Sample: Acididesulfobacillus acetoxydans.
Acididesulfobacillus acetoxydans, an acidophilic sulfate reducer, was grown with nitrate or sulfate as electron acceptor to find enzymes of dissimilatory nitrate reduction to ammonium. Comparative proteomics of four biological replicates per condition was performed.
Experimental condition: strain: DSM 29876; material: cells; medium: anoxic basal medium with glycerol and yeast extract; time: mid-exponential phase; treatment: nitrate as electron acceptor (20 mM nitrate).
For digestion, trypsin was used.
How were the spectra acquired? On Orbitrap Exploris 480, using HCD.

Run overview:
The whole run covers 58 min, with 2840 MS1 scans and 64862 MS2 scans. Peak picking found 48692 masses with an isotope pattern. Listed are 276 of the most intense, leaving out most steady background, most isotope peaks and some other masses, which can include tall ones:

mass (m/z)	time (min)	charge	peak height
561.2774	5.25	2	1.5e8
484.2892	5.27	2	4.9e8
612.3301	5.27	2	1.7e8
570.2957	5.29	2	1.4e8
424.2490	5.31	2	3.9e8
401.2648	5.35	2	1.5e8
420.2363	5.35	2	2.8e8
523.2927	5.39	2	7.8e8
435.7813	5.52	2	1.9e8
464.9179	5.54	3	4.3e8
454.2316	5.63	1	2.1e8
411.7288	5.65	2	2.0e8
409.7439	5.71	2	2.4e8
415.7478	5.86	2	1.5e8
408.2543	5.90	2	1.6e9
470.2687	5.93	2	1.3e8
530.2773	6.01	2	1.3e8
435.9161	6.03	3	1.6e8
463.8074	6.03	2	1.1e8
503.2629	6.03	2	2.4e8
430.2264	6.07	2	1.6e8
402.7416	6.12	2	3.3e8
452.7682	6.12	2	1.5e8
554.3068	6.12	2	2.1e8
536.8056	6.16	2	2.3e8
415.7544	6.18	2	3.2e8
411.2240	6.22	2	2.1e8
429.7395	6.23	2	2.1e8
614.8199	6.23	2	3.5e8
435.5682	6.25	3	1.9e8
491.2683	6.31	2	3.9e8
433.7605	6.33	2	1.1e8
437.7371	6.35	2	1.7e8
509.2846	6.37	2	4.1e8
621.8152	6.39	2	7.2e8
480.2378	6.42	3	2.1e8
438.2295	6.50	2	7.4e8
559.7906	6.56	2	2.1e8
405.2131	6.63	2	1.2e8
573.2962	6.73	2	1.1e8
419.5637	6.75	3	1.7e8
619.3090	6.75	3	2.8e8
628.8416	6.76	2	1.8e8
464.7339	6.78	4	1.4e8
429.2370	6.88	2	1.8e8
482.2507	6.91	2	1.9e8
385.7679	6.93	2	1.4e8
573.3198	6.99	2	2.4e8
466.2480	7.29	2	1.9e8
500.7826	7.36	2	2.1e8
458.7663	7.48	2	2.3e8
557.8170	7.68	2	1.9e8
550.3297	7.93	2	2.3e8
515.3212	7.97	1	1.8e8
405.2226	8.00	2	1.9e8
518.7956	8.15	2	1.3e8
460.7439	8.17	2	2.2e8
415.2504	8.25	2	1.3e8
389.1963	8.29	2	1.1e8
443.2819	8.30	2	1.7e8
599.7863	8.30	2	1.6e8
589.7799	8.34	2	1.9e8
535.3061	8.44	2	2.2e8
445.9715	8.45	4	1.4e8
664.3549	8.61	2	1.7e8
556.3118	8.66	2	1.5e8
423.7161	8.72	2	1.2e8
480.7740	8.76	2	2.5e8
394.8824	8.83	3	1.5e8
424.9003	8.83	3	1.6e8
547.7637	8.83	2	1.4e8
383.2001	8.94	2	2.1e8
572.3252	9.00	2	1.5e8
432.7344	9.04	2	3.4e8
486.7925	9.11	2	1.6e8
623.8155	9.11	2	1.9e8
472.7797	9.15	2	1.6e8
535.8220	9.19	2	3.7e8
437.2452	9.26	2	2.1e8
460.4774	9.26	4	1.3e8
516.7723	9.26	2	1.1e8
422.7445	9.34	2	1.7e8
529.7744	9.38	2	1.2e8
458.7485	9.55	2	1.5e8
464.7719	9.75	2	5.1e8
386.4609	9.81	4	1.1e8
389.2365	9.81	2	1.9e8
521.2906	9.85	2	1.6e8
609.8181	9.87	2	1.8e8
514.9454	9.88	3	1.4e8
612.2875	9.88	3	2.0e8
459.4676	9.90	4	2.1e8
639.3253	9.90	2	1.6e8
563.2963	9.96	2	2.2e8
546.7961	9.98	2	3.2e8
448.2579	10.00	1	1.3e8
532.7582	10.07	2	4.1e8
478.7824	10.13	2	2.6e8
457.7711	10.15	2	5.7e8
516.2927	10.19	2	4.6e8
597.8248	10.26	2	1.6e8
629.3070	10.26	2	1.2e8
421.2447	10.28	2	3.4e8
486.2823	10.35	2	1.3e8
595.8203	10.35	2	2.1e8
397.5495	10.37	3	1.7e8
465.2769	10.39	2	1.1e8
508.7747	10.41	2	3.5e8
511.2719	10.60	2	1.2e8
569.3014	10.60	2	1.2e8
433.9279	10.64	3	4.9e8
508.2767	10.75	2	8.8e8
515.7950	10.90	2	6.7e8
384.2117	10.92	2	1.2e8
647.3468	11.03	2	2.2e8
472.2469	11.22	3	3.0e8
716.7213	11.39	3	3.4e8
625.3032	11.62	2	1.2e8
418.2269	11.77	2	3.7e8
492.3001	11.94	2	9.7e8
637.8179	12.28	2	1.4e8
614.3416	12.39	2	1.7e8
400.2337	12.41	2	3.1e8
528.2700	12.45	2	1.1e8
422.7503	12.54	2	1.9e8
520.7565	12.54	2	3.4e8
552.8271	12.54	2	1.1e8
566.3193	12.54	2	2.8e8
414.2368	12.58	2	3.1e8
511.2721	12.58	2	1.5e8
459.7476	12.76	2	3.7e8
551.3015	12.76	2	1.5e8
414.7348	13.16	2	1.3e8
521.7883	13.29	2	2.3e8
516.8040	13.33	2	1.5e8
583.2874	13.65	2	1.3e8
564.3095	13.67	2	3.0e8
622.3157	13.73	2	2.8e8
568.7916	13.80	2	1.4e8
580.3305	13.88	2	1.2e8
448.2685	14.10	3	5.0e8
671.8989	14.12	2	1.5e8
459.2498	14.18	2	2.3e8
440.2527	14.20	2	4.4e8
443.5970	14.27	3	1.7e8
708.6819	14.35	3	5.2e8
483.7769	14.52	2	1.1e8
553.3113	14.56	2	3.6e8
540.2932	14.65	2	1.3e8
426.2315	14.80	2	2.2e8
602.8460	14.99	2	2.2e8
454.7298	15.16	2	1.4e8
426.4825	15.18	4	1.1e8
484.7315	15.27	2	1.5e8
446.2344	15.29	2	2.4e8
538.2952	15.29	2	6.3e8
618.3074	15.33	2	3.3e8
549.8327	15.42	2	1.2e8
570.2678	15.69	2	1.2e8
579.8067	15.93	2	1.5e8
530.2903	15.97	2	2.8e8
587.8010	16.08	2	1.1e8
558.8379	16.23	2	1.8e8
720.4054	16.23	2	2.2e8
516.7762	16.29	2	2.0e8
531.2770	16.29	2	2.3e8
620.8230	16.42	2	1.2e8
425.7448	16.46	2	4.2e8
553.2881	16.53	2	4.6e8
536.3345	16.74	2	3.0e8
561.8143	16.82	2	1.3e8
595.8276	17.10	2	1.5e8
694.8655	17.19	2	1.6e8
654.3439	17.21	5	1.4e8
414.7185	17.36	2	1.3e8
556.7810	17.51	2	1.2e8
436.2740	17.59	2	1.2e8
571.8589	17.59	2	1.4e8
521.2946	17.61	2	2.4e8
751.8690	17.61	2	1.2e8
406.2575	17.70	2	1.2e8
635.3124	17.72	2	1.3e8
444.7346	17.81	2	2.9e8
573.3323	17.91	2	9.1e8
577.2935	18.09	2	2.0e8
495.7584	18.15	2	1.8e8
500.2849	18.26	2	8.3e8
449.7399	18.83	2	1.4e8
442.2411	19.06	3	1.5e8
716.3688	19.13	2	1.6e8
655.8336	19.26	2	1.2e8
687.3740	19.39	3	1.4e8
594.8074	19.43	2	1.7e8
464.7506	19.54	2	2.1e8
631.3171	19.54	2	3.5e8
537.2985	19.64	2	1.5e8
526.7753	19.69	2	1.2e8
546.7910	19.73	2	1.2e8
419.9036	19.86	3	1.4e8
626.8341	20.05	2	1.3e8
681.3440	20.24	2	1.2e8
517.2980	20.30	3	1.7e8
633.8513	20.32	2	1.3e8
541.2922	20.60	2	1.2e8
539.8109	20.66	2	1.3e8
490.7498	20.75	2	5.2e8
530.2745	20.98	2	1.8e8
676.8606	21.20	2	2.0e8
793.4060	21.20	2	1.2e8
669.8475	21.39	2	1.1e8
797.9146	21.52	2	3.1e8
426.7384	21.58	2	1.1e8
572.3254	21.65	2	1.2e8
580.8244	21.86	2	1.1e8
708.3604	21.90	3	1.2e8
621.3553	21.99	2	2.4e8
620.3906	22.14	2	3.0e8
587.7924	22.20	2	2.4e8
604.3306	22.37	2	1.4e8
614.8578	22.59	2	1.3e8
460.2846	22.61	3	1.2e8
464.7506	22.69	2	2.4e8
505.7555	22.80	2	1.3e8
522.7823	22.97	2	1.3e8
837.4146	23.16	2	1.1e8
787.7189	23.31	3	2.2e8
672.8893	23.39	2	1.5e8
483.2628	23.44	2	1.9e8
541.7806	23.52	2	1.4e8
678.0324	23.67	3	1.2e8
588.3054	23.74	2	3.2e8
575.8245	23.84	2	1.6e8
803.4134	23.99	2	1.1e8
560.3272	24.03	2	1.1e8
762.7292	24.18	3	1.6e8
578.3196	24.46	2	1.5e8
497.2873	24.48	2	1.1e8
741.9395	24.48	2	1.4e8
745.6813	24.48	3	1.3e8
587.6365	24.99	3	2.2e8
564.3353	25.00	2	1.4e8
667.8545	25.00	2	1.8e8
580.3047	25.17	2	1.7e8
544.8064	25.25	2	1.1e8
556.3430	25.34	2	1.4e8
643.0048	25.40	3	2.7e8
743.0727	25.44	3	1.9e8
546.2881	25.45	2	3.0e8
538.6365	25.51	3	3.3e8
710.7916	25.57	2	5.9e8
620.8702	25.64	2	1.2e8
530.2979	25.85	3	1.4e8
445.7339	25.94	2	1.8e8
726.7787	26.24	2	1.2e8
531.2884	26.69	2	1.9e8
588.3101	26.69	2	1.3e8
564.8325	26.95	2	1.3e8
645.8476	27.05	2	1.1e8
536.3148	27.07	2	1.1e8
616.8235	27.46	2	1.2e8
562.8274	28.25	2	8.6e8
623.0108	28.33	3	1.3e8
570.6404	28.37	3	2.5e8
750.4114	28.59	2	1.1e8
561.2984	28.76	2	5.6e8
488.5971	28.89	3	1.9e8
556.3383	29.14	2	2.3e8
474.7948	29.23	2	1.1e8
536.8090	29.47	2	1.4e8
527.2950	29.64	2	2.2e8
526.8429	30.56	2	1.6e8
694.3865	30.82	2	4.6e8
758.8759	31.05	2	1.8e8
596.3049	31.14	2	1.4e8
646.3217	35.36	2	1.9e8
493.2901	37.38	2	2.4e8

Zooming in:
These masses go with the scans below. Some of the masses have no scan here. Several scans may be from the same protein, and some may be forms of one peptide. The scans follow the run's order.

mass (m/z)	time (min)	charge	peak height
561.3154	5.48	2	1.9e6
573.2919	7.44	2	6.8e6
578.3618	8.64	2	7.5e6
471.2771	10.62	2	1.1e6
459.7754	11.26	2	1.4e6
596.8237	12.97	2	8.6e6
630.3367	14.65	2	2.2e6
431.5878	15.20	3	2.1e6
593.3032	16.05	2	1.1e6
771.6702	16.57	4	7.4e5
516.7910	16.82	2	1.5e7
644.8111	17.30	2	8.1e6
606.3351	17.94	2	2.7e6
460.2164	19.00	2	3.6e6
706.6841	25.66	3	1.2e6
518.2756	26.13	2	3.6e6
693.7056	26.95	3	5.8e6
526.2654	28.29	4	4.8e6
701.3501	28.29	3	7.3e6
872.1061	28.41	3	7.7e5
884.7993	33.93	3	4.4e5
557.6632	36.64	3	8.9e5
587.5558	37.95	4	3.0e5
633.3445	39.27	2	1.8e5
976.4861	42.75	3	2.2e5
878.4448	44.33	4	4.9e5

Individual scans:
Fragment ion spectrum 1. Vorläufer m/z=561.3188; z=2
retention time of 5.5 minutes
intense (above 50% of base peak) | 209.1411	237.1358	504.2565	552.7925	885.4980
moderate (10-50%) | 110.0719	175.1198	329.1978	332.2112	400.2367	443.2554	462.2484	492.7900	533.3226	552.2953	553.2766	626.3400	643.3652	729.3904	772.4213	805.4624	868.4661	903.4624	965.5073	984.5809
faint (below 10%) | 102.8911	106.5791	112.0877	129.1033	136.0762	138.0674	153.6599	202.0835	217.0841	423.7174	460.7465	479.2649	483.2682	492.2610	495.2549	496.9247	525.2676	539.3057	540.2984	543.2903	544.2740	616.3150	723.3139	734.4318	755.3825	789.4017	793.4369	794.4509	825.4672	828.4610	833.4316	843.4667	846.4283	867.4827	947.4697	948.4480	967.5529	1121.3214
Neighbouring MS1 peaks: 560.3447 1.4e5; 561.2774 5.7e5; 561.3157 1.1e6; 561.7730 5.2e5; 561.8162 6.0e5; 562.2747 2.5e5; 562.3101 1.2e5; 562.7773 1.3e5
Interpretation: HVLESARPGR - 0.99
Source protein: DGC domain (DEACI_1464, A0A8S0VX32)
Fragment matches: 110.0719: Imm-H, 112.0877: Imm-R-NH3, 175.1198: y1, 209.1411: a2, 217.0841: internal-ES, 237.1358: b2, 329.1978: y3, 332.2112: b3-H2O, 443.2554: y8^2, 479.2649: b4, 492.7900: y9^2, 539.3057: y5-NH3, 552.7925: parent-NH3^2, 626.3400: y6-NH3, 643.3652: y6, 755.3825: y7-NH3, 772.4213: y7, 793.4369: b7, 867.4827: y8-H2O, 868.4661: y8-NH3, 885.4980: y8, 967.5529: y9-NH3, 984.5809: y9

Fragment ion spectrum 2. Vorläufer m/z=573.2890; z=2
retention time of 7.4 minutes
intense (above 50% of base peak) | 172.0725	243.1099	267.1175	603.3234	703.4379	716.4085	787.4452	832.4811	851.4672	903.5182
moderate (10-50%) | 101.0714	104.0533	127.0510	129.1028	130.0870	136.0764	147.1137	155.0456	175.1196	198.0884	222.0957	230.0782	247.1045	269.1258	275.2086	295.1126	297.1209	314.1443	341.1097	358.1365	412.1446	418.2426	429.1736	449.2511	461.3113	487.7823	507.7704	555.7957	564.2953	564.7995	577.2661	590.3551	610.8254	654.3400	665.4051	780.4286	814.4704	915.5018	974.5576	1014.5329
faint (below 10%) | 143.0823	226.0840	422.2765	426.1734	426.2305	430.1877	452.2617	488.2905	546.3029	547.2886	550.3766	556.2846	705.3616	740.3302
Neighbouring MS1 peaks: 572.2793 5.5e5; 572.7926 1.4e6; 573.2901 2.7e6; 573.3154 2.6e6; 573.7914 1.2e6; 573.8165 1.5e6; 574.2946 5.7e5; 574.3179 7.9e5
Interpretation: MYADDKFKK - 0.99
Source protein: Lactate utilization protein B (DEACI_1652, A0A8S0W7P8)
Fragment matches: 104.0533: Imm-M, 129.1028: y1-H2O, 130.0870: y1-NH3, 136.0764: Imm-Y, 147.1137: y1, 267.1175: a2, 275.2086: y2, 295.1126: b2, 422.2765: y3, 426.2305: y7^2, 507.7704: y8^2, 550.3766: y4, 665.4051: y5, 780.4286: y6, 851.4672: y7, 1014.5329: y8

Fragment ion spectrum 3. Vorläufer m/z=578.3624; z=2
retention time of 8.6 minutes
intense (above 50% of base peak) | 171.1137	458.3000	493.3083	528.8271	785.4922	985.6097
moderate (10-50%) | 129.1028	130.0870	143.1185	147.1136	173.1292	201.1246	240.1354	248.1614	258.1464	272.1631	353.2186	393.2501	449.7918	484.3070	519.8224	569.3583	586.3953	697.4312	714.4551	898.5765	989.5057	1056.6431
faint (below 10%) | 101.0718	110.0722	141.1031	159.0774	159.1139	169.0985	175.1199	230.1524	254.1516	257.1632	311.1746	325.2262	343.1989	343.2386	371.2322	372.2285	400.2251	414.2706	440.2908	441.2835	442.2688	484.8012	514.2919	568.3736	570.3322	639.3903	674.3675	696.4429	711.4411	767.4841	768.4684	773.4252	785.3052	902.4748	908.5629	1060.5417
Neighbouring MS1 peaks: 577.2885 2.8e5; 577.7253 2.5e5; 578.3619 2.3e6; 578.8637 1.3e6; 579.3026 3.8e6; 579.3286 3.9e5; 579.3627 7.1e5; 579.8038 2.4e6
Interpretation: VASLAQKPLTK - 0.99
Source protein: Lactate utilization protein B (DEACI_1652, A0A8S0W7P8)
Fragment matches: 101.0718: Imm-Q, 129.1028: y1-H2O, 130.0870: y1-NH3, 143.1185: a2, 147.1136: y1, 159.0774: internal-AS, 171.1137: b2, 173.1292: internal-SL-CO, 201.1246: internal-SL, 230.1524: a3, 240.1354: b3-H2O, 248.1614: y2, 254.1516: internal-ASL-H2O, 257.1632: internal-QK, 258.1464: b3, 272.1631: internal-ASL, 343.1989: internal-ASLA, 343.2386: y3-H2O, 353.2186: b4-H2O, 371.2322: b4, 393.2501: y7^2, 414.2706: a5, 440.2908: y4-H2O, 441.2835: y8-NH3^2, 442.2688: b5, 449.7918: y8^2, 458.3000: y4, 484.3070: y9-H2O^2, 493.3083: y9^2, 519.8224: y10-H2O^2, 528.8271: y10^2, 569.3583: parent-H2O^2, 570.3322: b6, 586.3953: y5, 696.4429: y6-H2O, 697.4312: y6-NH3, 714.4551: y6, 767.4841: y7-H2O, 768.4684: y7-NH3, 785.4922: y7, 898.5765: y8, 908.5629: b9, 985.6097: y9, 1056.6431: y10

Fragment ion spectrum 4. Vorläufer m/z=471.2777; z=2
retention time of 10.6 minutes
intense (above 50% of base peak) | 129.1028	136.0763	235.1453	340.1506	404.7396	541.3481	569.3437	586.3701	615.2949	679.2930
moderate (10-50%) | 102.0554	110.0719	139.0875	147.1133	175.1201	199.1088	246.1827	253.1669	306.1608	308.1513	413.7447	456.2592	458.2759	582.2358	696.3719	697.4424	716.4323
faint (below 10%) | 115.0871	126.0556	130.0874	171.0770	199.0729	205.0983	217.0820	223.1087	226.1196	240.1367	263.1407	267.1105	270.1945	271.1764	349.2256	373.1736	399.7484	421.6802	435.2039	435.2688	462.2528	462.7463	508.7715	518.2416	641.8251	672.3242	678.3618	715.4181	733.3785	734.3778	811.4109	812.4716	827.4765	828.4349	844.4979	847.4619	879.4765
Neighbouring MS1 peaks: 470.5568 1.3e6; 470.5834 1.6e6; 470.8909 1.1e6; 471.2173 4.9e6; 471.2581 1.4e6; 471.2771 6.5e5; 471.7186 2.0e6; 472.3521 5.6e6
Interpretation: PQNIKDVK - 0.50
Source protein: Lactate utilization protein B (DEACI_1652, A0A8S0W7P8), if the peptide is right
Fragment matches: 129.1028: y1-H2O, 130.0874: y1-NH3, 147.1133: y1, 226.1196: b2, 246.1827: y2, 413.7447: y7-H2O^2, 678.3618: b6-H2O, 696.3719: b6, 716.4323: y6, 844.4979: y7

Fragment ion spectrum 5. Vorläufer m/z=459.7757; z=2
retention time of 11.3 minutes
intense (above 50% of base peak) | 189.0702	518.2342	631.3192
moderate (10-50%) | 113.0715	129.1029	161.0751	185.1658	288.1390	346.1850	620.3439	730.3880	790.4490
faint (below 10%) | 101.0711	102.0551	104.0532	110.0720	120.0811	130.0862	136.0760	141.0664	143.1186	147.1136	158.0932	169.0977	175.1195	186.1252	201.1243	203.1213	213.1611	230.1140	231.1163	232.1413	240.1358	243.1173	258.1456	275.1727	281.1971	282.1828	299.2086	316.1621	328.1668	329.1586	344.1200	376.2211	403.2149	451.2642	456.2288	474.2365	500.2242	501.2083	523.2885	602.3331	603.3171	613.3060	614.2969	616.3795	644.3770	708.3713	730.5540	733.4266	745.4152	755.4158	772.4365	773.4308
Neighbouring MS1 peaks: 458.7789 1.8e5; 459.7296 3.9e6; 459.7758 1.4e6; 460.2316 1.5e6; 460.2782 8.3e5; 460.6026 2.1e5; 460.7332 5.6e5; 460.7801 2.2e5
Interpretation: KGLPFTQK - 0.99
Source protein: Lactate utilization protein B (DEACI_1652, A0A8S0W7P8)
Fragment matches: 101.0711: Imm-Q, 120.0811: Imm-F, 129.1029: y1-H2O, 130.0862: y1-NH3, 147.1136: y1, 169.0977: b2-NH3, 186.1252: b2, 258.1456: y2-NH3, 275.1727: y2, 281.1971: b3-H2O, 282.1828: b3-NH3, 299.2086: b3, 376.2211: y3, 451.2642: parent-NH3^2, 523.2885: y4, 602.3331: y5-H2O, 603.3171: y5-NH3, 620.3439: y5, 644.3770: b6, 733.4266: y6, 755.4158: b7-NH3, 772.4365: b7, 790.4490: y7
Further peaks fit a co-eluting peptide: GMVLGDNGR, 2+, precursor 459.73. Ions: 175.1195: y1, 189.0702: b2, 232.1413: y2, 288.1390: b3, 346.1850: y3, 518.2342: y5, 631.3192: y6, 730.3880: y7

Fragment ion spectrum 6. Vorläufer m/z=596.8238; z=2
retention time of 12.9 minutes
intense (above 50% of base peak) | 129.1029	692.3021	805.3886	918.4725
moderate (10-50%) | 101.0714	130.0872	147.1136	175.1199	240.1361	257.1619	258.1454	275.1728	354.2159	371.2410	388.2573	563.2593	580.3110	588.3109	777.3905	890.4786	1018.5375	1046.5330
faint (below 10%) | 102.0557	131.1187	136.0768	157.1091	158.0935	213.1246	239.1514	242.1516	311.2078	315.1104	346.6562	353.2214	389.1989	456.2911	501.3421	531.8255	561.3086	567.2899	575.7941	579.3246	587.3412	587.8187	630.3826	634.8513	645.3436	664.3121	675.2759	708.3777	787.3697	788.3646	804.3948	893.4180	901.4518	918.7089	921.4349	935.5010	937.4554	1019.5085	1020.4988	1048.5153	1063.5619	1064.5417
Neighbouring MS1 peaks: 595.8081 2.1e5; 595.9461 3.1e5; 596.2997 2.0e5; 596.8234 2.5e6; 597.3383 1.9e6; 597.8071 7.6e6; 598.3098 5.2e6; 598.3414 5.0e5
Interpretation: RQYDEILQK - 0.99
Source protein: Universal stress protein (DEACI_0468, A0A8S0W6G9)
Fragment matches: 101.0714: Imm-Q, 102.0557: Imm-E, 129.1029: y1-H2O, 130.0872: y1-NH3, 136.0768: Imm-Y, 147.1136: y1, 242.1516: internal-LQ, 257.1619: y2-H2O, 258.1454: y2-NH3, 275.1728: y2, 346.6562: b5^2, 388.2573: y3, 501.3421: y4, 563.2593: b4, 587.8187: parent-H2O^2, 588.3109: parent-NH3^2, 630.3826: y5, 664.3121: a5, 675.2759: b5-NH3, 692.3021: b5, 777.3905: a6, 787.3697: b6-H2O, 788.3646: b6-NH3, 805.3886: b6, 890.4786: a7, 901.4518: b7-NH3, 918.4725: b7, 1018.5375: a8, 1019.5085: y8-NH3, 1046.5330: b8

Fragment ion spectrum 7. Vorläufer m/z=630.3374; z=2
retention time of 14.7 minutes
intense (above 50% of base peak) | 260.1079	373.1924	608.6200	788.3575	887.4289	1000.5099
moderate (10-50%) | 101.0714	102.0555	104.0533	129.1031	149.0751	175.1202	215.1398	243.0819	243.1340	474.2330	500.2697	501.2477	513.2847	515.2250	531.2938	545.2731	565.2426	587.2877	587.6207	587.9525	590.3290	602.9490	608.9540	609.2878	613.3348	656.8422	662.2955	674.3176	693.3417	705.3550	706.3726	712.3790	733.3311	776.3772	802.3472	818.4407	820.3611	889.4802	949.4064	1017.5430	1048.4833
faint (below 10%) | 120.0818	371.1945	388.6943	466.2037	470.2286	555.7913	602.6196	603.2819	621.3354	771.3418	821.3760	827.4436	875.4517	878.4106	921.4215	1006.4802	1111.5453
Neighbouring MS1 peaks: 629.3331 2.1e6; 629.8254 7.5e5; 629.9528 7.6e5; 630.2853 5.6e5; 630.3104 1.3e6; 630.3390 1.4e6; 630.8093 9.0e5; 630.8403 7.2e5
Interpretation: IEQALDNSTLR - 0.99
Source protein: Lactate utilization protein B (DEACI_1652, A0A8S0W7P8)
Fragment matches: 101.0714: Imm-Q, 102.0555: Imm-E, 175.1202: y1, 215.1398: a2, 243.1340: b2, 371.1945: b3, 500.2697: y9-H2O^2, 590.3290: y5, 621.3354: parent-H2O^2, 705.3550: y6, 818.4407: y7, 889.4802: y8, 1000.5099: y9-NH3, 1017.5430: y9
Further peaks fit a co-eluting peptide: RQDDFASEVM[Oxidation]KEM[Oxidation]NR, 3+, precursor 629.95. Ions: 515.2250: b4, 565.2426: y4, 662.2955: b5, 693.3417: y5, 733.3311: b6, 820.3611: b7, 949.4064: b8

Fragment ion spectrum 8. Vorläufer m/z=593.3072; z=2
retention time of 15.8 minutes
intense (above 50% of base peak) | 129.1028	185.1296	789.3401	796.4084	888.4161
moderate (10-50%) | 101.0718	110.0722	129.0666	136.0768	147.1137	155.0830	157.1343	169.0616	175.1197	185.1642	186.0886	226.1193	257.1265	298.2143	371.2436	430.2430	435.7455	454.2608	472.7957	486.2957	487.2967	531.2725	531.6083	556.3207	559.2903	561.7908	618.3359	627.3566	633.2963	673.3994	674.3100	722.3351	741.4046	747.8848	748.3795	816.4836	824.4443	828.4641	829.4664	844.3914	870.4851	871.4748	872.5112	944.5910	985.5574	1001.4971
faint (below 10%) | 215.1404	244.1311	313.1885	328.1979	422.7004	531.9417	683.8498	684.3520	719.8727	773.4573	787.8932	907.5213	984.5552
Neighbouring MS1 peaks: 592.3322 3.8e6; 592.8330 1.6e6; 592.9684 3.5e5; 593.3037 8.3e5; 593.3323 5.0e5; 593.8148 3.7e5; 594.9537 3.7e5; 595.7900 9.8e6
Interpretation: ALIVDDESPAR - 0.90
Source protein: Stage 0 sporulation protein A homolog (DEACI_0141, A0A8S0Y1J3)
Fragment matches: 157.1343: a2, 175.1197: y1, 185.1296: b2, 298.2143: b3, 430.2430: y4, 559.2903: y5, 674.3100: y6, 789.3401: y7, 888.4161: y8, 1001.4971: y9

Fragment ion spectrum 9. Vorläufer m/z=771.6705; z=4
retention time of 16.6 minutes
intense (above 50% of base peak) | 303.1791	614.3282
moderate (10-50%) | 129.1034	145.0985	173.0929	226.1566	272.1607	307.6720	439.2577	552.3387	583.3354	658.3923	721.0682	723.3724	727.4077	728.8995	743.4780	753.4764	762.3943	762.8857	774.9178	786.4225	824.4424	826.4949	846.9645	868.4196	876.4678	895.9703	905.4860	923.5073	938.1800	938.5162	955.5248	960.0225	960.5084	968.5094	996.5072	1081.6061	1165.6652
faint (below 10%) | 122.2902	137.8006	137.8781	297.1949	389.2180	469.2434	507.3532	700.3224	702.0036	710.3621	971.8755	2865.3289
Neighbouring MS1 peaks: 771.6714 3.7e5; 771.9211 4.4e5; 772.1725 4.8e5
Interpretation: TAVVSHQTVPKNESGSPAKPLEVIPVDQR - 0.90
Source protein: Stage 0 sporulation protein A homolog (DEACI_0141, A0A8S0Y1J3)
Fragment matches: 145.0985: a2, 173.0929: b2, 226.1566: internal-PK, 272.1607: b3, 297.1949: internal-PAK, 303.1791: y2, 307.6720: y5^2, 439.2577: internal-PLEV, 469.2434: internal-PKNE, 552.3387: internal-PLEVI, 583.3354: y10^2, 614.3282: y5, 721.0682: y20^3, 723.3724: b7, 727.4077: y6, 786.4225: b23^3, 824.4424: b8, 846.9645: y16^2, 895.9703: b18^2, 905.4860: b9-H2O, 923.5073: b9, 938.1800: y26^3, 938.5162: y26^3 iso1, 955.5248: y8, 968.5094: y18^2, 1165.6652: y10

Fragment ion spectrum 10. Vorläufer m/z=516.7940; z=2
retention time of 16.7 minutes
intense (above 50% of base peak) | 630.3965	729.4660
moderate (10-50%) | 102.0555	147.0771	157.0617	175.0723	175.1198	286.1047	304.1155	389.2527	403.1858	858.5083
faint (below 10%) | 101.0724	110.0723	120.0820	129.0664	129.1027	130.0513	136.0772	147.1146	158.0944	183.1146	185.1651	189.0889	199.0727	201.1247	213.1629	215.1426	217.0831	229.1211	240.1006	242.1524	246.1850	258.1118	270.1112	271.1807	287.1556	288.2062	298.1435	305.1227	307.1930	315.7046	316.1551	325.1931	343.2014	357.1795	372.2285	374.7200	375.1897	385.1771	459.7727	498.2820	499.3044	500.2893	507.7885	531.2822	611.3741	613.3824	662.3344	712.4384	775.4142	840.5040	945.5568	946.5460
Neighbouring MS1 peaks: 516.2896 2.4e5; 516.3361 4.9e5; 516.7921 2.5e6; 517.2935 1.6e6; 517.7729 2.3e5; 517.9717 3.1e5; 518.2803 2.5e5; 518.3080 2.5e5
Interpretation: SSEVLQTLR - 0.99
Source protein: Coenzyme PQQ synthesis protein E (DEACI_2421, A0A8S0VXB5)
Fragment matches: 101.0724: Imm-Q, 102.0555: Imm-E, 147.0771: a2, 157.0617: b2-H2O, 158.0944: y1-NH3, 175.0723: b2, 175.1198: y1, 185.1651: internal-VL-CO, 189.0889: internal-SE-CO, 199.0727: internal-SE-H2O, 201.1247: internal-EV-CO, 213.1629: internal-VL, 217.0831: internal-SE, 229.1211: internal-EV, 242.1524: internal-LQ, 271.1807: y2-NH3, 286.1047: b3-H2O, 288.2062: y2, 304.1155: b3, 315.7046: y5^2, 343.2014: internal-LQT, 372.2285: y3-NH3, 375.1897: a4, 385.1771: b4-H2O, 389.2527: y3, 403.1858: b4, 499.3044: y4-H2O, 500.2893: y4-NH3, 507.7885: parent-H2O^2, 630.3965: y5, 712.4384: y6-NH3, 729.4660: y6, 840.5040: y7-H2O, 858.5083: y7

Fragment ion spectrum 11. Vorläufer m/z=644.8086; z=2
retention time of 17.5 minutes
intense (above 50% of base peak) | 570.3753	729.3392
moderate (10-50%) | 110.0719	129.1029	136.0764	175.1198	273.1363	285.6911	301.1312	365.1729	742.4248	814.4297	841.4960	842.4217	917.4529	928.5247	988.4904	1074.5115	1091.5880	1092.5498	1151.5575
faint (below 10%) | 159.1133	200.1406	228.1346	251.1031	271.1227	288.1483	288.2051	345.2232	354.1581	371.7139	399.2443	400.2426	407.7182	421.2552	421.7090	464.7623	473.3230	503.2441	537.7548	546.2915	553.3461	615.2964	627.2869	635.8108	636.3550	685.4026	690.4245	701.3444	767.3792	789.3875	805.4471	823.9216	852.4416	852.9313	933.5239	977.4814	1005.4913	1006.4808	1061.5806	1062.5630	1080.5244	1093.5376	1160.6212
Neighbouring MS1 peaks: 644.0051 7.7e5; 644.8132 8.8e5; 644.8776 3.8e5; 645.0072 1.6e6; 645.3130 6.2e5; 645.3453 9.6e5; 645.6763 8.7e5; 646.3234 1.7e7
Interpretation: HYAGAWEEAVR - 0.99
Source protein: Coenzyme PQQ synthesis protein E (DEACI_2421, A0A8S0VXB5)
Fragment matches: 110.0719: Imm-H, 136.0764: Imm-Y, 175.1198: y1, 273.1363: a2, 301.1312: b2, 345.2232: y3, 354.1581: b3-H2O, 421.7090: y7-H2O^2, 635.8108: parent-H2O^2, 789.3875: y6, 842.4217: y7-H2O, 917.4529: y8, 988.4904: y9, 1151.5575: y10
Further peaks fit a co-eluting peptide: MRPTENIYSVGDPGKIR, 3+, precursor 645.01. Ions: 288.1483: b2, 288.2051: y2, 473.3230: y4, 570.3753: y5, 615.2964: b5, 685.4026: y6, 729.3392: b6, 742.4248: y7, 841.4960: y8, 928.5247: y9, 1005.4913: b8, 1091.5880: y10

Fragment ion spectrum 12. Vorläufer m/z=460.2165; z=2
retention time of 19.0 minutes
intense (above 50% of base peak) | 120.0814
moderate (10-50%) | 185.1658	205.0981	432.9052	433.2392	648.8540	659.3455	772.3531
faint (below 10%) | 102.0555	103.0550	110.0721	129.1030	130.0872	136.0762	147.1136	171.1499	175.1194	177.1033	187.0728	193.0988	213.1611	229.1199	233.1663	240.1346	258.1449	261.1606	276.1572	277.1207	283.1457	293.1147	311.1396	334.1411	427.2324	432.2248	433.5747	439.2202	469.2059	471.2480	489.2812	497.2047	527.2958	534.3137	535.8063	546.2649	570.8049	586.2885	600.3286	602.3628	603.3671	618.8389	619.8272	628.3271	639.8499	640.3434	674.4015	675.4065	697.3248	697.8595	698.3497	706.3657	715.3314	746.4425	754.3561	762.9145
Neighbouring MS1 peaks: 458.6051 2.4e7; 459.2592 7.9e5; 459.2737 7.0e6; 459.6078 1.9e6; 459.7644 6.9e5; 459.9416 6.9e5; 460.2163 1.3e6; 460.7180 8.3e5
Interpretation: FGEFYEK - 0.99
Source protein: Lactate utilization protein B (DEACI_1652, A0A8S0W7P8)
Fragment matches: 102.0555: Imm-E, 120.0814: Imm-F, 129.1030: y1-H2O, 130.0872: y1-NH3, 136.0762: Imm-Y, 147.1136: y1, 177.1033: a2, 187.0728: internal-GE, 205.0981: b2, 258.1449: y2-H2O, 276.1572: y2, 277.1207: internal-EF, 283.1457: internal-FY-CO, 293.1147: internal-YE, 311.1396: internal-FY, 334.1411: b3, 439.2202: y3, 497.2047: internal-GEFY, 586.2885: y4, 697.3248: y5-H2O, 715.3314: y5, 772.3531: y6

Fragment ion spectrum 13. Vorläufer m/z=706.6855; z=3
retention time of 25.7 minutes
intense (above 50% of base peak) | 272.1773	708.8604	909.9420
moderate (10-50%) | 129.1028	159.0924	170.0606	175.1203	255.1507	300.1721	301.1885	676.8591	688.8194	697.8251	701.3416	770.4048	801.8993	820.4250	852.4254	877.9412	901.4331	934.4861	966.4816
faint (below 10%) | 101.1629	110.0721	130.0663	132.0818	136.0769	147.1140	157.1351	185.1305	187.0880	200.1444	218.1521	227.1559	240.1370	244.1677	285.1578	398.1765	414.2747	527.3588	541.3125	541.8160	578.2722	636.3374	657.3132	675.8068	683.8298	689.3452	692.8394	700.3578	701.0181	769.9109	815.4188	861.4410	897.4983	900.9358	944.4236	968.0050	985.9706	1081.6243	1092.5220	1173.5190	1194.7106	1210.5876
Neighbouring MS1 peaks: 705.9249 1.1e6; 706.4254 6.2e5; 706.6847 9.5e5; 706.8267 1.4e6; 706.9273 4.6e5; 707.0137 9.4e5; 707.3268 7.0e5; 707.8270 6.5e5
Interpretation: WIDTWPARPTEEWM[Oxidation]KR - 0.99
Source protein: Universal stress protein (DEACI_0468, A0A8S0W6G9)
Fragment matches: 159.0924: Imm-W, 175.1203: y1, 272.1773: a2, 300.1721: b2, 636.3374: y4, 676.8591: y11-CH4SO^2, 708.8604: y11^2, 801.8993: y12^2, 820.4250: y13-CH4SO^2, 852.4254: y13^2, 877.9412: y14-CH4SO^2, 900.9358: y14-H2O^2, 901.4331: y14-NH3^2, 909.9420: y14^2, 934.4861: y15-CH4SO^2, 966.4816: y15^2, 1092.5220: y8

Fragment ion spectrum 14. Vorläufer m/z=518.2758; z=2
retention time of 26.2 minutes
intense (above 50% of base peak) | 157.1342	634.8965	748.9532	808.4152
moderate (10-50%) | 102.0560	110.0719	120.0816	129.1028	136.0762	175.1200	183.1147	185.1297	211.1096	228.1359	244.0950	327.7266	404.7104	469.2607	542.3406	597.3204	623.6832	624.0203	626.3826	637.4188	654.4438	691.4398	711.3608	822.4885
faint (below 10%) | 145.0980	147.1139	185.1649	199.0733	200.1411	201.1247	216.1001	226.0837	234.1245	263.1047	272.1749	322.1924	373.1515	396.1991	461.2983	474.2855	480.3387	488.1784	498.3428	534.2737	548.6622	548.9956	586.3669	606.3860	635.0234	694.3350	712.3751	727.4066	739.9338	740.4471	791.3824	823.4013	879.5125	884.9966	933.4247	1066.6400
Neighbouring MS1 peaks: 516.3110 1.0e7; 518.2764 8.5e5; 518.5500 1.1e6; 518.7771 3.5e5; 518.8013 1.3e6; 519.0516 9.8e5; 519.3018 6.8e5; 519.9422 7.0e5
Interpretation: LNPNQFFR - 0.99
Source protein: Stage 0 sporulation protein A homolog (DEACI_0141, A0A8S0Y1J3)
Fragment matches: 120.0816: Imm-F, 175.1200: y1, 200.1411: a2, 211.1096: b2-NH3, 228.1359: b2, 322.1924: y2, 396.1991: y6-NH3^2, 404.7104: y6^2, 469.2607: y3, 597.3204: y4, 694.3350: y5-NH3, 711.3608: y5, 791.3824: y6-NH3, 808.4152: y6

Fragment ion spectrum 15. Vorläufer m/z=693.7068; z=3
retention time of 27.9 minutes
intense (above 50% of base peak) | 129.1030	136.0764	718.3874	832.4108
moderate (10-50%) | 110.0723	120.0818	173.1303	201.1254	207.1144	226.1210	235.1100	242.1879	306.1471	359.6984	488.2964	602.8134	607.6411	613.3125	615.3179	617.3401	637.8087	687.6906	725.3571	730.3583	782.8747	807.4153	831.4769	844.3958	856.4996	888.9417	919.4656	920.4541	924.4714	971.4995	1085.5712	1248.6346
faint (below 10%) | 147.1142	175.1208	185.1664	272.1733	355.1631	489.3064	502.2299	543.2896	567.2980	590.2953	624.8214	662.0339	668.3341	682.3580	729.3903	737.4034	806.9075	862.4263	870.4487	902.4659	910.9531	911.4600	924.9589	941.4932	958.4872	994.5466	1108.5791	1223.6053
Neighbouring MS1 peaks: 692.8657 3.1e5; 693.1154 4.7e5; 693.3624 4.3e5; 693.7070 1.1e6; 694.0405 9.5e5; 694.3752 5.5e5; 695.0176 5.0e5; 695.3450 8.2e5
Interpretation: KLPQEFIDNYLTEGGARK - 0.99
Source protein: Universal stress protein (DEACI_0468, A0A8S0W6G9)
Fragment matches: 120.0818: Imm-F, 129.1030: y1-H2O, 136.0764: Imm-Y, 147.1142: y1, 226.1210: internal-PQ, 242.1879: b2, 355.1631: internal-PQE, 359.6984: y7^2, 488.2964: y5, 502.2299: internal-PQEF, 543.2896: b9^2, 613.3125: y16^3, 615.3179: internal-PQEFI, 617.3401: y6, 624.8214: b10^2, 718.3874: y7, 806.9075: y14^2, 807.4153: y14^2 iso1, 831.4769: y8, 856.4996: b7, 862.4263: y15-NH3^2, 888.9417: b16^2, 910.9531: y16-NH3^2, 911.4600: y16-NH3^2 iso1, 919.4656: y16^2, 958.4872: b17-NH3^2, 994.5466: y9, 1085.5712: b9, 1108.5791: y10, 1223.6053: y11, 1248.6346: b10

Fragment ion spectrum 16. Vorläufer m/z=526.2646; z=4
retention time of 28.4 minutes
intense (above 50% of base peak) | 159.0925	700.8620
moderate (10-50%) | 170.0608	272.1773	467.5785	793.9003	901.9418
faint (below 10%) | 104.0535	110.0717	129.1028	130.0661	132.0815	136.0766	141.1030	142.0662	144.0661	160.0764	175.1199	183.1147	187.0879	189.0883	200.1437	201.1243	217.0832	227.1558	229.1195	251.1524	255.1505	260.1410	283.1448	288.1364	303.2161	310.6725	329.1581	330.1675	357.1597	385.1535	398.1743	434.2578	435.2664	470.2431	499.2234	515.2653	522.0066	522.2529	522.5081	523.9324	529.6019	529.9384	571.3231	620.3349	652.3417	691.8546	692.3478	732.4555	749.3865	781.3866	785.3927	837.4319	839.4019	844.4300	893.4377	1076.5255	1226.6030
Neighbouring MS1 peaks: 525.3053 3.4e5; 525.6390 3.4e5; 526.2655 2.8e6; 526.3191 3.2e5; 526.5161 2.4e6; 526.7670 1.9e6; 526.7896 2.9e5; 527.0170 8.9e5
Compared with scan 13, this peptide measures about 16.01 Da lighter. Recurring here: scan 13's y1. Shifted by that mass, divided by the ion's charge: that scan's y4 to 620.3349, y8 to 1076.5255, y11^2 to 700.8620, y12^2 to 793.9003, y13^2 to 844.4300.
Interpretation: WIDTWPARPTEEWMKR - 0.99
Source protein: Universal stress protein (DEACI_0468, A0A8S0W6G9)
Fragment matches: 104.0535: Imm-M, 159.0925: Imm-W, 175.1199: y1, 189.0883: internal-DT-CO, 201.1243: internal-ID-CO, 217.0832: internal-DT, 229.1195: internal-ID, 260.1410: internal-TW-CO, 272.1773: a2, 288.1364: internal-TW, 303.2161: y2, 310.6725: y4^2, 330.1675: internal-IDT, 434.2578: y3, 467.5785: y11^3, 522.0066: parent-NH3^4, 522.2529: parent-NH3^4 iso1, 522.5081: parent-NH3^4 iso2, 529.6019: y12^3, 620.3349: y4, 652.3417: y10^2, 691.8546: y11-H2O^2, 692.3478: y11-NH3^2, 700.8620: y11^2, 749.3865: y5, 785.3927: y12-NH3^2, 793.9003: y12^2, 844.4300: y13^2, 893.4377: y14-NH3^2, 901.9418: y14^2, 1076.5255: y8

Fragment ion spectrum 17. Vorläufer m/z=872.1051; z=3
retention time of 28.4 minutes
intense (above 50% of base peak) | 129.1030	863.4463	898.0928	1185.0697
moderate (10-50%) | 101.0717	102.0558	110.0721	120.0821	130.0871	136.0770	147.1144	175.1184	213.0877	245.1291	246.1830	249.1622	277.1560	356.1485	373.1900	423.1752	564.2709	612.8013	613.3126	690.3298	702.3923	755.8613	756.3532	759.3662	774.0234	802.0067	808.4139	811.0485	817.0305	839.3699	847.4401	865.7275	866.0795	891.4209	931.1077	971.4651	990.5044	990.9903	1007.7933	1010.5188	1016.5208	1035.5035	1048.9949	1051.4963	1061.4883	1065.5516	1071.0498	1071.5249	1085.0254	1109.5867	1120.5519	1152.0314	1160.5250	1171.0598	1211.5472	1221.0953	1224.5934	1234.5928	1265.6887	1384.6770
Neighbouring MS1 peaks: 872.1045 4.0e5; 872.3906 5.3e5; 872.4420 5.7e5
Interpretation: AREQVYEGYDFQALRDQVAEVK - 0.90
Source protein: Lactate utilization protein B (DEACI_1652, A0A8S0W7P8)
Fragment matches: 101.0717: Imm-Q, 102.0558: Imm-E, 120.0821: Imm-F, 129.1030: y1-H2O, 130.0871: y1-NH3, 136.0770: Imm-Y, 147.1144: y1, 246.1830: y2, 702.3923: y12^2, 971.4651: b16^2, 1035.5035: b17^2, 1065.5516: y18^2, 1085.0254: b18^2, 1120.5519: b19^2, 1185.0697: b20^2, 1211.5472: b10, 1234.5928: b21^2

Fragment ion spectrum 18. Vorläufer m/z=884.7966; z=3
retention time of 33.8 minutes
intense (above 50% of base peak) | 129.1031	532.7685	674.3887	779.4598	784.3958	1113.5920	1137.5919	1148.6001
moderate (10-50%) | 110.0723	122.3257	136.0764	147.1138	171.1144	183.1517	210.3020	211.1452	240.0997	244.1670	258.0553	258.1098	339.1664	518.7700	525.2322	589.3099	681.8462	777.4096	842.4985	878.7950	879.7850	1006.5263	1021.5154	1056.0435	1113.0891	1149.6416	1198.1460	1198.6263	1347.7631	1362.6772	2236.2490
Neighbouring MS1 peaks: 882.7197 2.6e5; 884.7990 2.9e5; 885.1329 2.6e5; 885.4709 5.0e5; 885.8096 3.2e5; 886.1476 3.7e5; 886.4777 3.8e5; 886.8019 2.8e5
Interpretation: EQVADVFTDHLGRINDPDIASLVK - 0.60
Source protein: Lactate utilization protein B (DEACI_1652, A0A8S0W7P8), if the peptide is right
Fragment matches: 110.0723: Imm-H, 129.1031: y1-H2O, 147.1138: y1, 240.0997: b2-H2O, 258.1098: b2, 339.1664: b3-H2O, 525.2322: b5-H2O, 842.4985: y8, 878.7950: parent-H2O^3, 1113.0891: y20^2, 1148.6001: y21^2, 1198.1460: y22^2

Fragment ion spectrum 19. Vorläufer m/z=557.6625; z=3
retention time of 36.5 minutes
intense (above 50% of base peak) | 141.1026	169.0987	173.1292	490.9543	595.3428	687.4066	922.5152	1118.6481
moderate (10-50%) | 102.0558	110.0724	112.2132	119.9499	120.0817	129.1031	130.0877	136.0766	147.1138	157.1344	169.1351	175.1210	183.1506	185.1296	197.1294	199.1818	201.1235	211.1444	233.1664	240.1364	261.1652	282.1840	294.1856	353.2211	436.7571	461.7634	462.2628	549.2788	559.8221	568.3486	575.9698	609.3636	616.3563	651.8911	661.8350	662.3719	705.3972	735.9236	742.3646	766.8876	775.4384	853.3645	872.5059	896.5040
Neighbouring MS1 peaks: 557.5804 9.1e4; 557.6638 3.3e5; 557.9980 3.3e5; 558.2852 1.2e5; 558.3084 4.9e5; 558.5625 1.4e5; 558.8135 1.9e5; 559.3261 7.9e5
Interpretation: SLPAIAPVPFRDIFK - 0.99
Source protein: Lactate utilization protein B (DEACI_1652, A0A8S0W7P8)
Fragment matches: 120.0817: Imm-F, 129.1031: y1-H2O, 130.0877: y1-NH3, 141.1026: internal-PA-CO, 147.1138: y1, 157.1344: internal-AI-CO, 169.0987: internal-PA, 169.1351: internal-PV-CO, 173.1292: a2, 183.1506: internal-LP-CO, 185.1296: internal-AI, 197.1294: internal-PV, 201.1235: b2, 211.1444: internal-LP, 282.1840: internal-LPA, 294.1856: y2, 353.2211: internal-PAIA, 461.7634: y7^2, 462.2628: y7^2 iso1, 490.9543: y13^3, 559.8221: y9^2, 595.3428: y10^2, 651.8911: y11^2, 687.4066: y12^2, 735.9236: y13^2, 922.5152: y7, 1118.6481: y9

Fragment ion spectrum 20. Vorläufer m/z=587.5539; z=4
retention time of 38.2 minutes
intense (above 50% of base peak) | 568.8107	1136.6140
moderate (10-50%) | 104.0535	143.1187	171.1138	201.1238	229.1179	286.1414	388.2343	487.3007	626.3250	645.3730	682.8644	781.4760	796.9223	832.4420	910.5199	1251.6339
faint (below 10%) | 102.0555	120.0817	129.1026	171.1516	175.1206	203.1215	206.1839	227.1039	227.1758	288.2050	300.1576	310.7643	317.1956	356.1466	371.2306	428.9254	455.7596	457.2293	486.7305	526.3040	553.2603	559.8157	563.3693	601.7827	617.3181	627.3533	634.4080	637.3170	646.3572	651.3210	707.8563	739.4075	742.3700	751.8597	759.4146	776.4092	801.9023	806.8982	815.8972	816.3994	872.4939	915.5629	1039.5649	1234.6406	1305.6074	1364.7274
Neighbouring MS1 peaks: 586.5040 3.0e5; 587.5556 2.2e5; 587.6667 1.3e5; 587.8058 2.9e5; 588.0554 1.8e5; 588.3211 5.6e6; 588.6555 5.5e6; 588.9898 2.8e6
Interpretation: MVNIAMHGHNPVLSEMVVAAAR - 0.90
Source protein: Carbon monoxide dehydrogenase (DEACI_1305, A0A8S0WZ83)
Fragment matches: 102.0555: Imm-E, 104.0535: Imm-M, 175.1206: y1, 203.1215: a2, 317.1956: y3, 388.2343: y4, 487.3007: y5, 553.2603: b10^2, 601.7827: b11^2, 651.3210: b12^2, 707.8563: b13^2, 742.3700: b14-H2O^2, 806.8982: b15-H2O^2, 815.8972: b15^2, 816.3994: b15^2 iso1
Further peaks fit a co-eluting peptide: VADLLDPEEFAFKLR, 3+, precursor 588.32. Ions: 171.1138: b2, 286.1414: b3, 288.2050: y2, 563.3693: y4, 634.4080: y5, 781.4760: y6, 910.5199: y7, 1039.5649: y8, 1136.6140: y9, 1364.7274: y11

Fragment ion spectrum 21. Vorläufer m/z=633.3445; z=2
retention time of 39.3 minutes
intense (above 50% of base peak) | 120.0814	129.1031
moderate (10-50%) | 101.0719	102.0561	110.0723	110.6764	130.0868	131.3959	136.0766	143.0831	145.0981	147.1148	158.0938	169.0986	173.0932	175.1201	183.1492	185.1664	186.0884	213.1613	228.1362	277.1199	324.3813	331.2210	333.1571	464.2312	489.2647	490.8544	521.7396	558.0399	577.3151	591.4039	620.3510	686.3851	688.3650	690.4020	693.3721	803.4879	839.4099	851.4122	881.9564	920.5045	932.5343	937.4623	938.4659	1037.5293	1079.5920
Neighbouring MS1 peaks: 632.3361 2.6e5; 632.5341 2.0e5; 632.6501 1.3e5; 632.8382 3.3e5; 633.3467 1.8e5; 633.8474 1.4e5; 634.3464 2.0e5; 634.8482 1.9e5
Interpretation: NAFELIIMGTR via the M+1 peak - 0.99
Source protein: Universal stress protein (DEACI_0468, A0A8S0W6G9)
Fragment matches: 102.0561: Imm-E, 120.0814: Imm-F, 158.0938: a2, 175.1201: y1, 186.0884: b2, 333.1571: b3, 464.2312: y4, 577.3151: y5, 688.3650: b6, 690.4020: y6, 803.4879: y7, 932.5343: y8, 1079.5920: y9

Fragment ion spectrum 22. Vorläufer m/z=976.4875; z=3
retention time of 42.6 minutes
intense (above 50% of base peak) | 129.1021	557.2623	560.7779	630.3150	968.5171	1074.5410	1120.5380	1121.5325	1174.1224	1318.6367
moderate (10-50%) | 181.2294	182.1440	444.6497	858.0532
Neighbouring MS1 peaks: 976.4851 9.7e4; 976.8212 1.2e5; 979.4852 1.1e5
Interpretation: NATAQAITSYVTMVTGPTPVYMPDGSVR - 0.60
Source protein: Lactate utilization protein B (DEACI_1652, A0A8S0W7P8), if the peptide is right
Fragment matches: 557.2623: b6, 560.7779: y10^2, 630.3150: y6, 1120.5380: y10, 1121.5325: y10 iso1, 1318.6367: y12

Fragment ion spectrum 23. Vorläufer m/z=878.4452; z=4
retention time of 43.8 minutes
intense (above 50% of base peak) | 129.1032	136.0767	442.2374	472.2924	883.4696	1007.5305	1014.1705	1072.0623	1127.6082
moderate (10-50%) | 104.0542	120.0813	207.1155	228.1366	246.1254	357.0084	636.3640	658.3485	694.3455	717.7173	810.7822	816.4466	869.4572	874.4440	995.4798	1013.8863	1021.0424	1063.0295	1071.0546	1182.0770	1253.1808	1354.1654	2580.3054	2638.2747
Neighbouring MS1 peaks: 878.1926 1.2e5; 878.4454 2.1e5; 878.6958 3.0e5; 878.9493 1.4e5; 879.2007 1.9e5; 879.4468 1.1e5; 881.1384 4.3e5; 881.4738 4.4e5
Interpretation: unidentified

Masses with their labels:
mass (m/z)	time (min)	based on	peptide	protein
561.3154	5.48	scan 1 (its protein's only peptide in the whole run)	HVLESARPGR	DGC domain (A0A8S0VX32) (rests on one peptide)
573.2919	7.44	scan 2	MYADDKFKK	Lactate utilization protein B (A0A8S0W7P8)
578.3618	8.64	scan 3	VASLAQKPLTK	Lactate utilization protein B (A0A8S0W7P8)
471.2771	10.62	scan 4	PQNIKDVK (only a guess)	Lactate utilization protein B (A0A8S0W7P8), if the peptide is right
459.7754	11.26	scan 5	KGLPFTQK	Lactate utilization protein B (A0A8S0W7P8)
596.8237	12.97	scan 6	RQYDEILQK	Universal stress protein (A0A8S0W6G9)
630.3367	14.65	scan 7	IEQALDNSTLR	Lactate utilization protein B (A0A8S0W7P8)
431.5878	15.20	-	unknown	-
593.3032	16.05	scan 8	ALIVDDESPAR	Stage 0 sporulation protein A homolog (A0A8S0Y1J3)
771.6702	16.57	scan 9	TAVVSHQTVPKNESGSPAKPLEVIPVDQR	Stage 0 sporulation protein A homolog (A0A8S0Y1J3)
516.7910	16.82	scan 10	SSEVLQTLR	Coenzyme PQQ synthesis protein E (A0A8S0VXB5)
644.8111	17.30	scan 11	HYAGAWEEAVR	Coenzyme PQQ synthesis protein E (A0A8S0VXB5)
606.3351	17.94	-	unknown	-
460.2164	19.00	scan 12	FGEFYEK	Lactate utilization protein B (A0A8S0W7P8)
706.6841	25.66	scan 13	WIDTWPARPTEEWM[Oxidation]KR	Universal stress protein (A0A8S0W6G9)
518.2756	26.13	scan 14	LNPNQFFR	Stage 0 sporulation protein A homolog (A0A8S0Y1J3)
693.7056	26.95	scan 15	KLPQEFIDNYLTEGGARK	Universal stress protein (A0A8S0W6G9)
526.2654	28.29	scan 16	WIDTWPARPTEEWMKR	Universal stress protein (A0A8S0W6G9)
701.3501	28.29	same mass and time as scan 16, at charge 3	WIDTWPARPTEEWMKR	Universal stress protein (A0A8S0W6G9)
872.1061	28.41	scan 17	AREQVYEGYDFQALRDQVAEVK	Lactate utilization protein B (A0A8S0W7P8)
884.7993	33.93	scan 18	EQVADVFTDHLGRINDPDIASLVK (uncertain)	Lactate utilization protein B (A0A8S0W7P8), if the peptide is right
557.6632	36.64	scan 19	SLPAIAPVPFRDIFK	Lactate utilization protein B (A0A8S0W7P8)
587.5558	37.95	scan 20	MVNIAMHGHNPVLSEMVVAAAR	Carbon monoxide dehydrogenase (A0A8S0WZ83)
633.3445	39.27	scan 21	NAFELIIMGTR via the M+1 peak	Universal stress protein (A0A8S0W6G9)
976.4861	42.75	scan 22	NATAQAITSYVTMVTGPTPVYMPDGSVR (uncertain)	Lactate utilization protein B (A0A8S0W7P8), if the peptide is right
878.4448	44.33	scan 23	unknown	-

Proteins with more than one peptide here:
- Scans 2, 3, 5, 7, 12, 17 and 19: 7 peptides of Lactate utilization protein B (DEACI_1652, A0A8S0W7P8). These scans cover residues 10-20, 26-54, 299-307, 392-399, 417-427 and 447-461 of its 722 residues. Scans 4, 18 and 22 may belong here too.
- Scans 6, 13, 15, 16 and 21: 4 peptides of Universal stress protein (DEACI_0468, A0A8S0W6G9). These scans cover residues 78-93, 104-112, 155-165 and 195-212 of its 216 residues.
- Scans 8, 9 and 14: 3 peptides of Stage 0 sporulation protein A homolog (DEACI_0141, A0A8S0Y1J3). These scans cover residues 5-15, 123-151 and 194-201 of its 252 residues.
- Scans 10 and 11: 2 peptides of Coenzyme PQQ synthesis protein E (DEACI_2421, A0A8S0VXB5). These scans cover residues 119-129 and 276-284 of its 331 residues.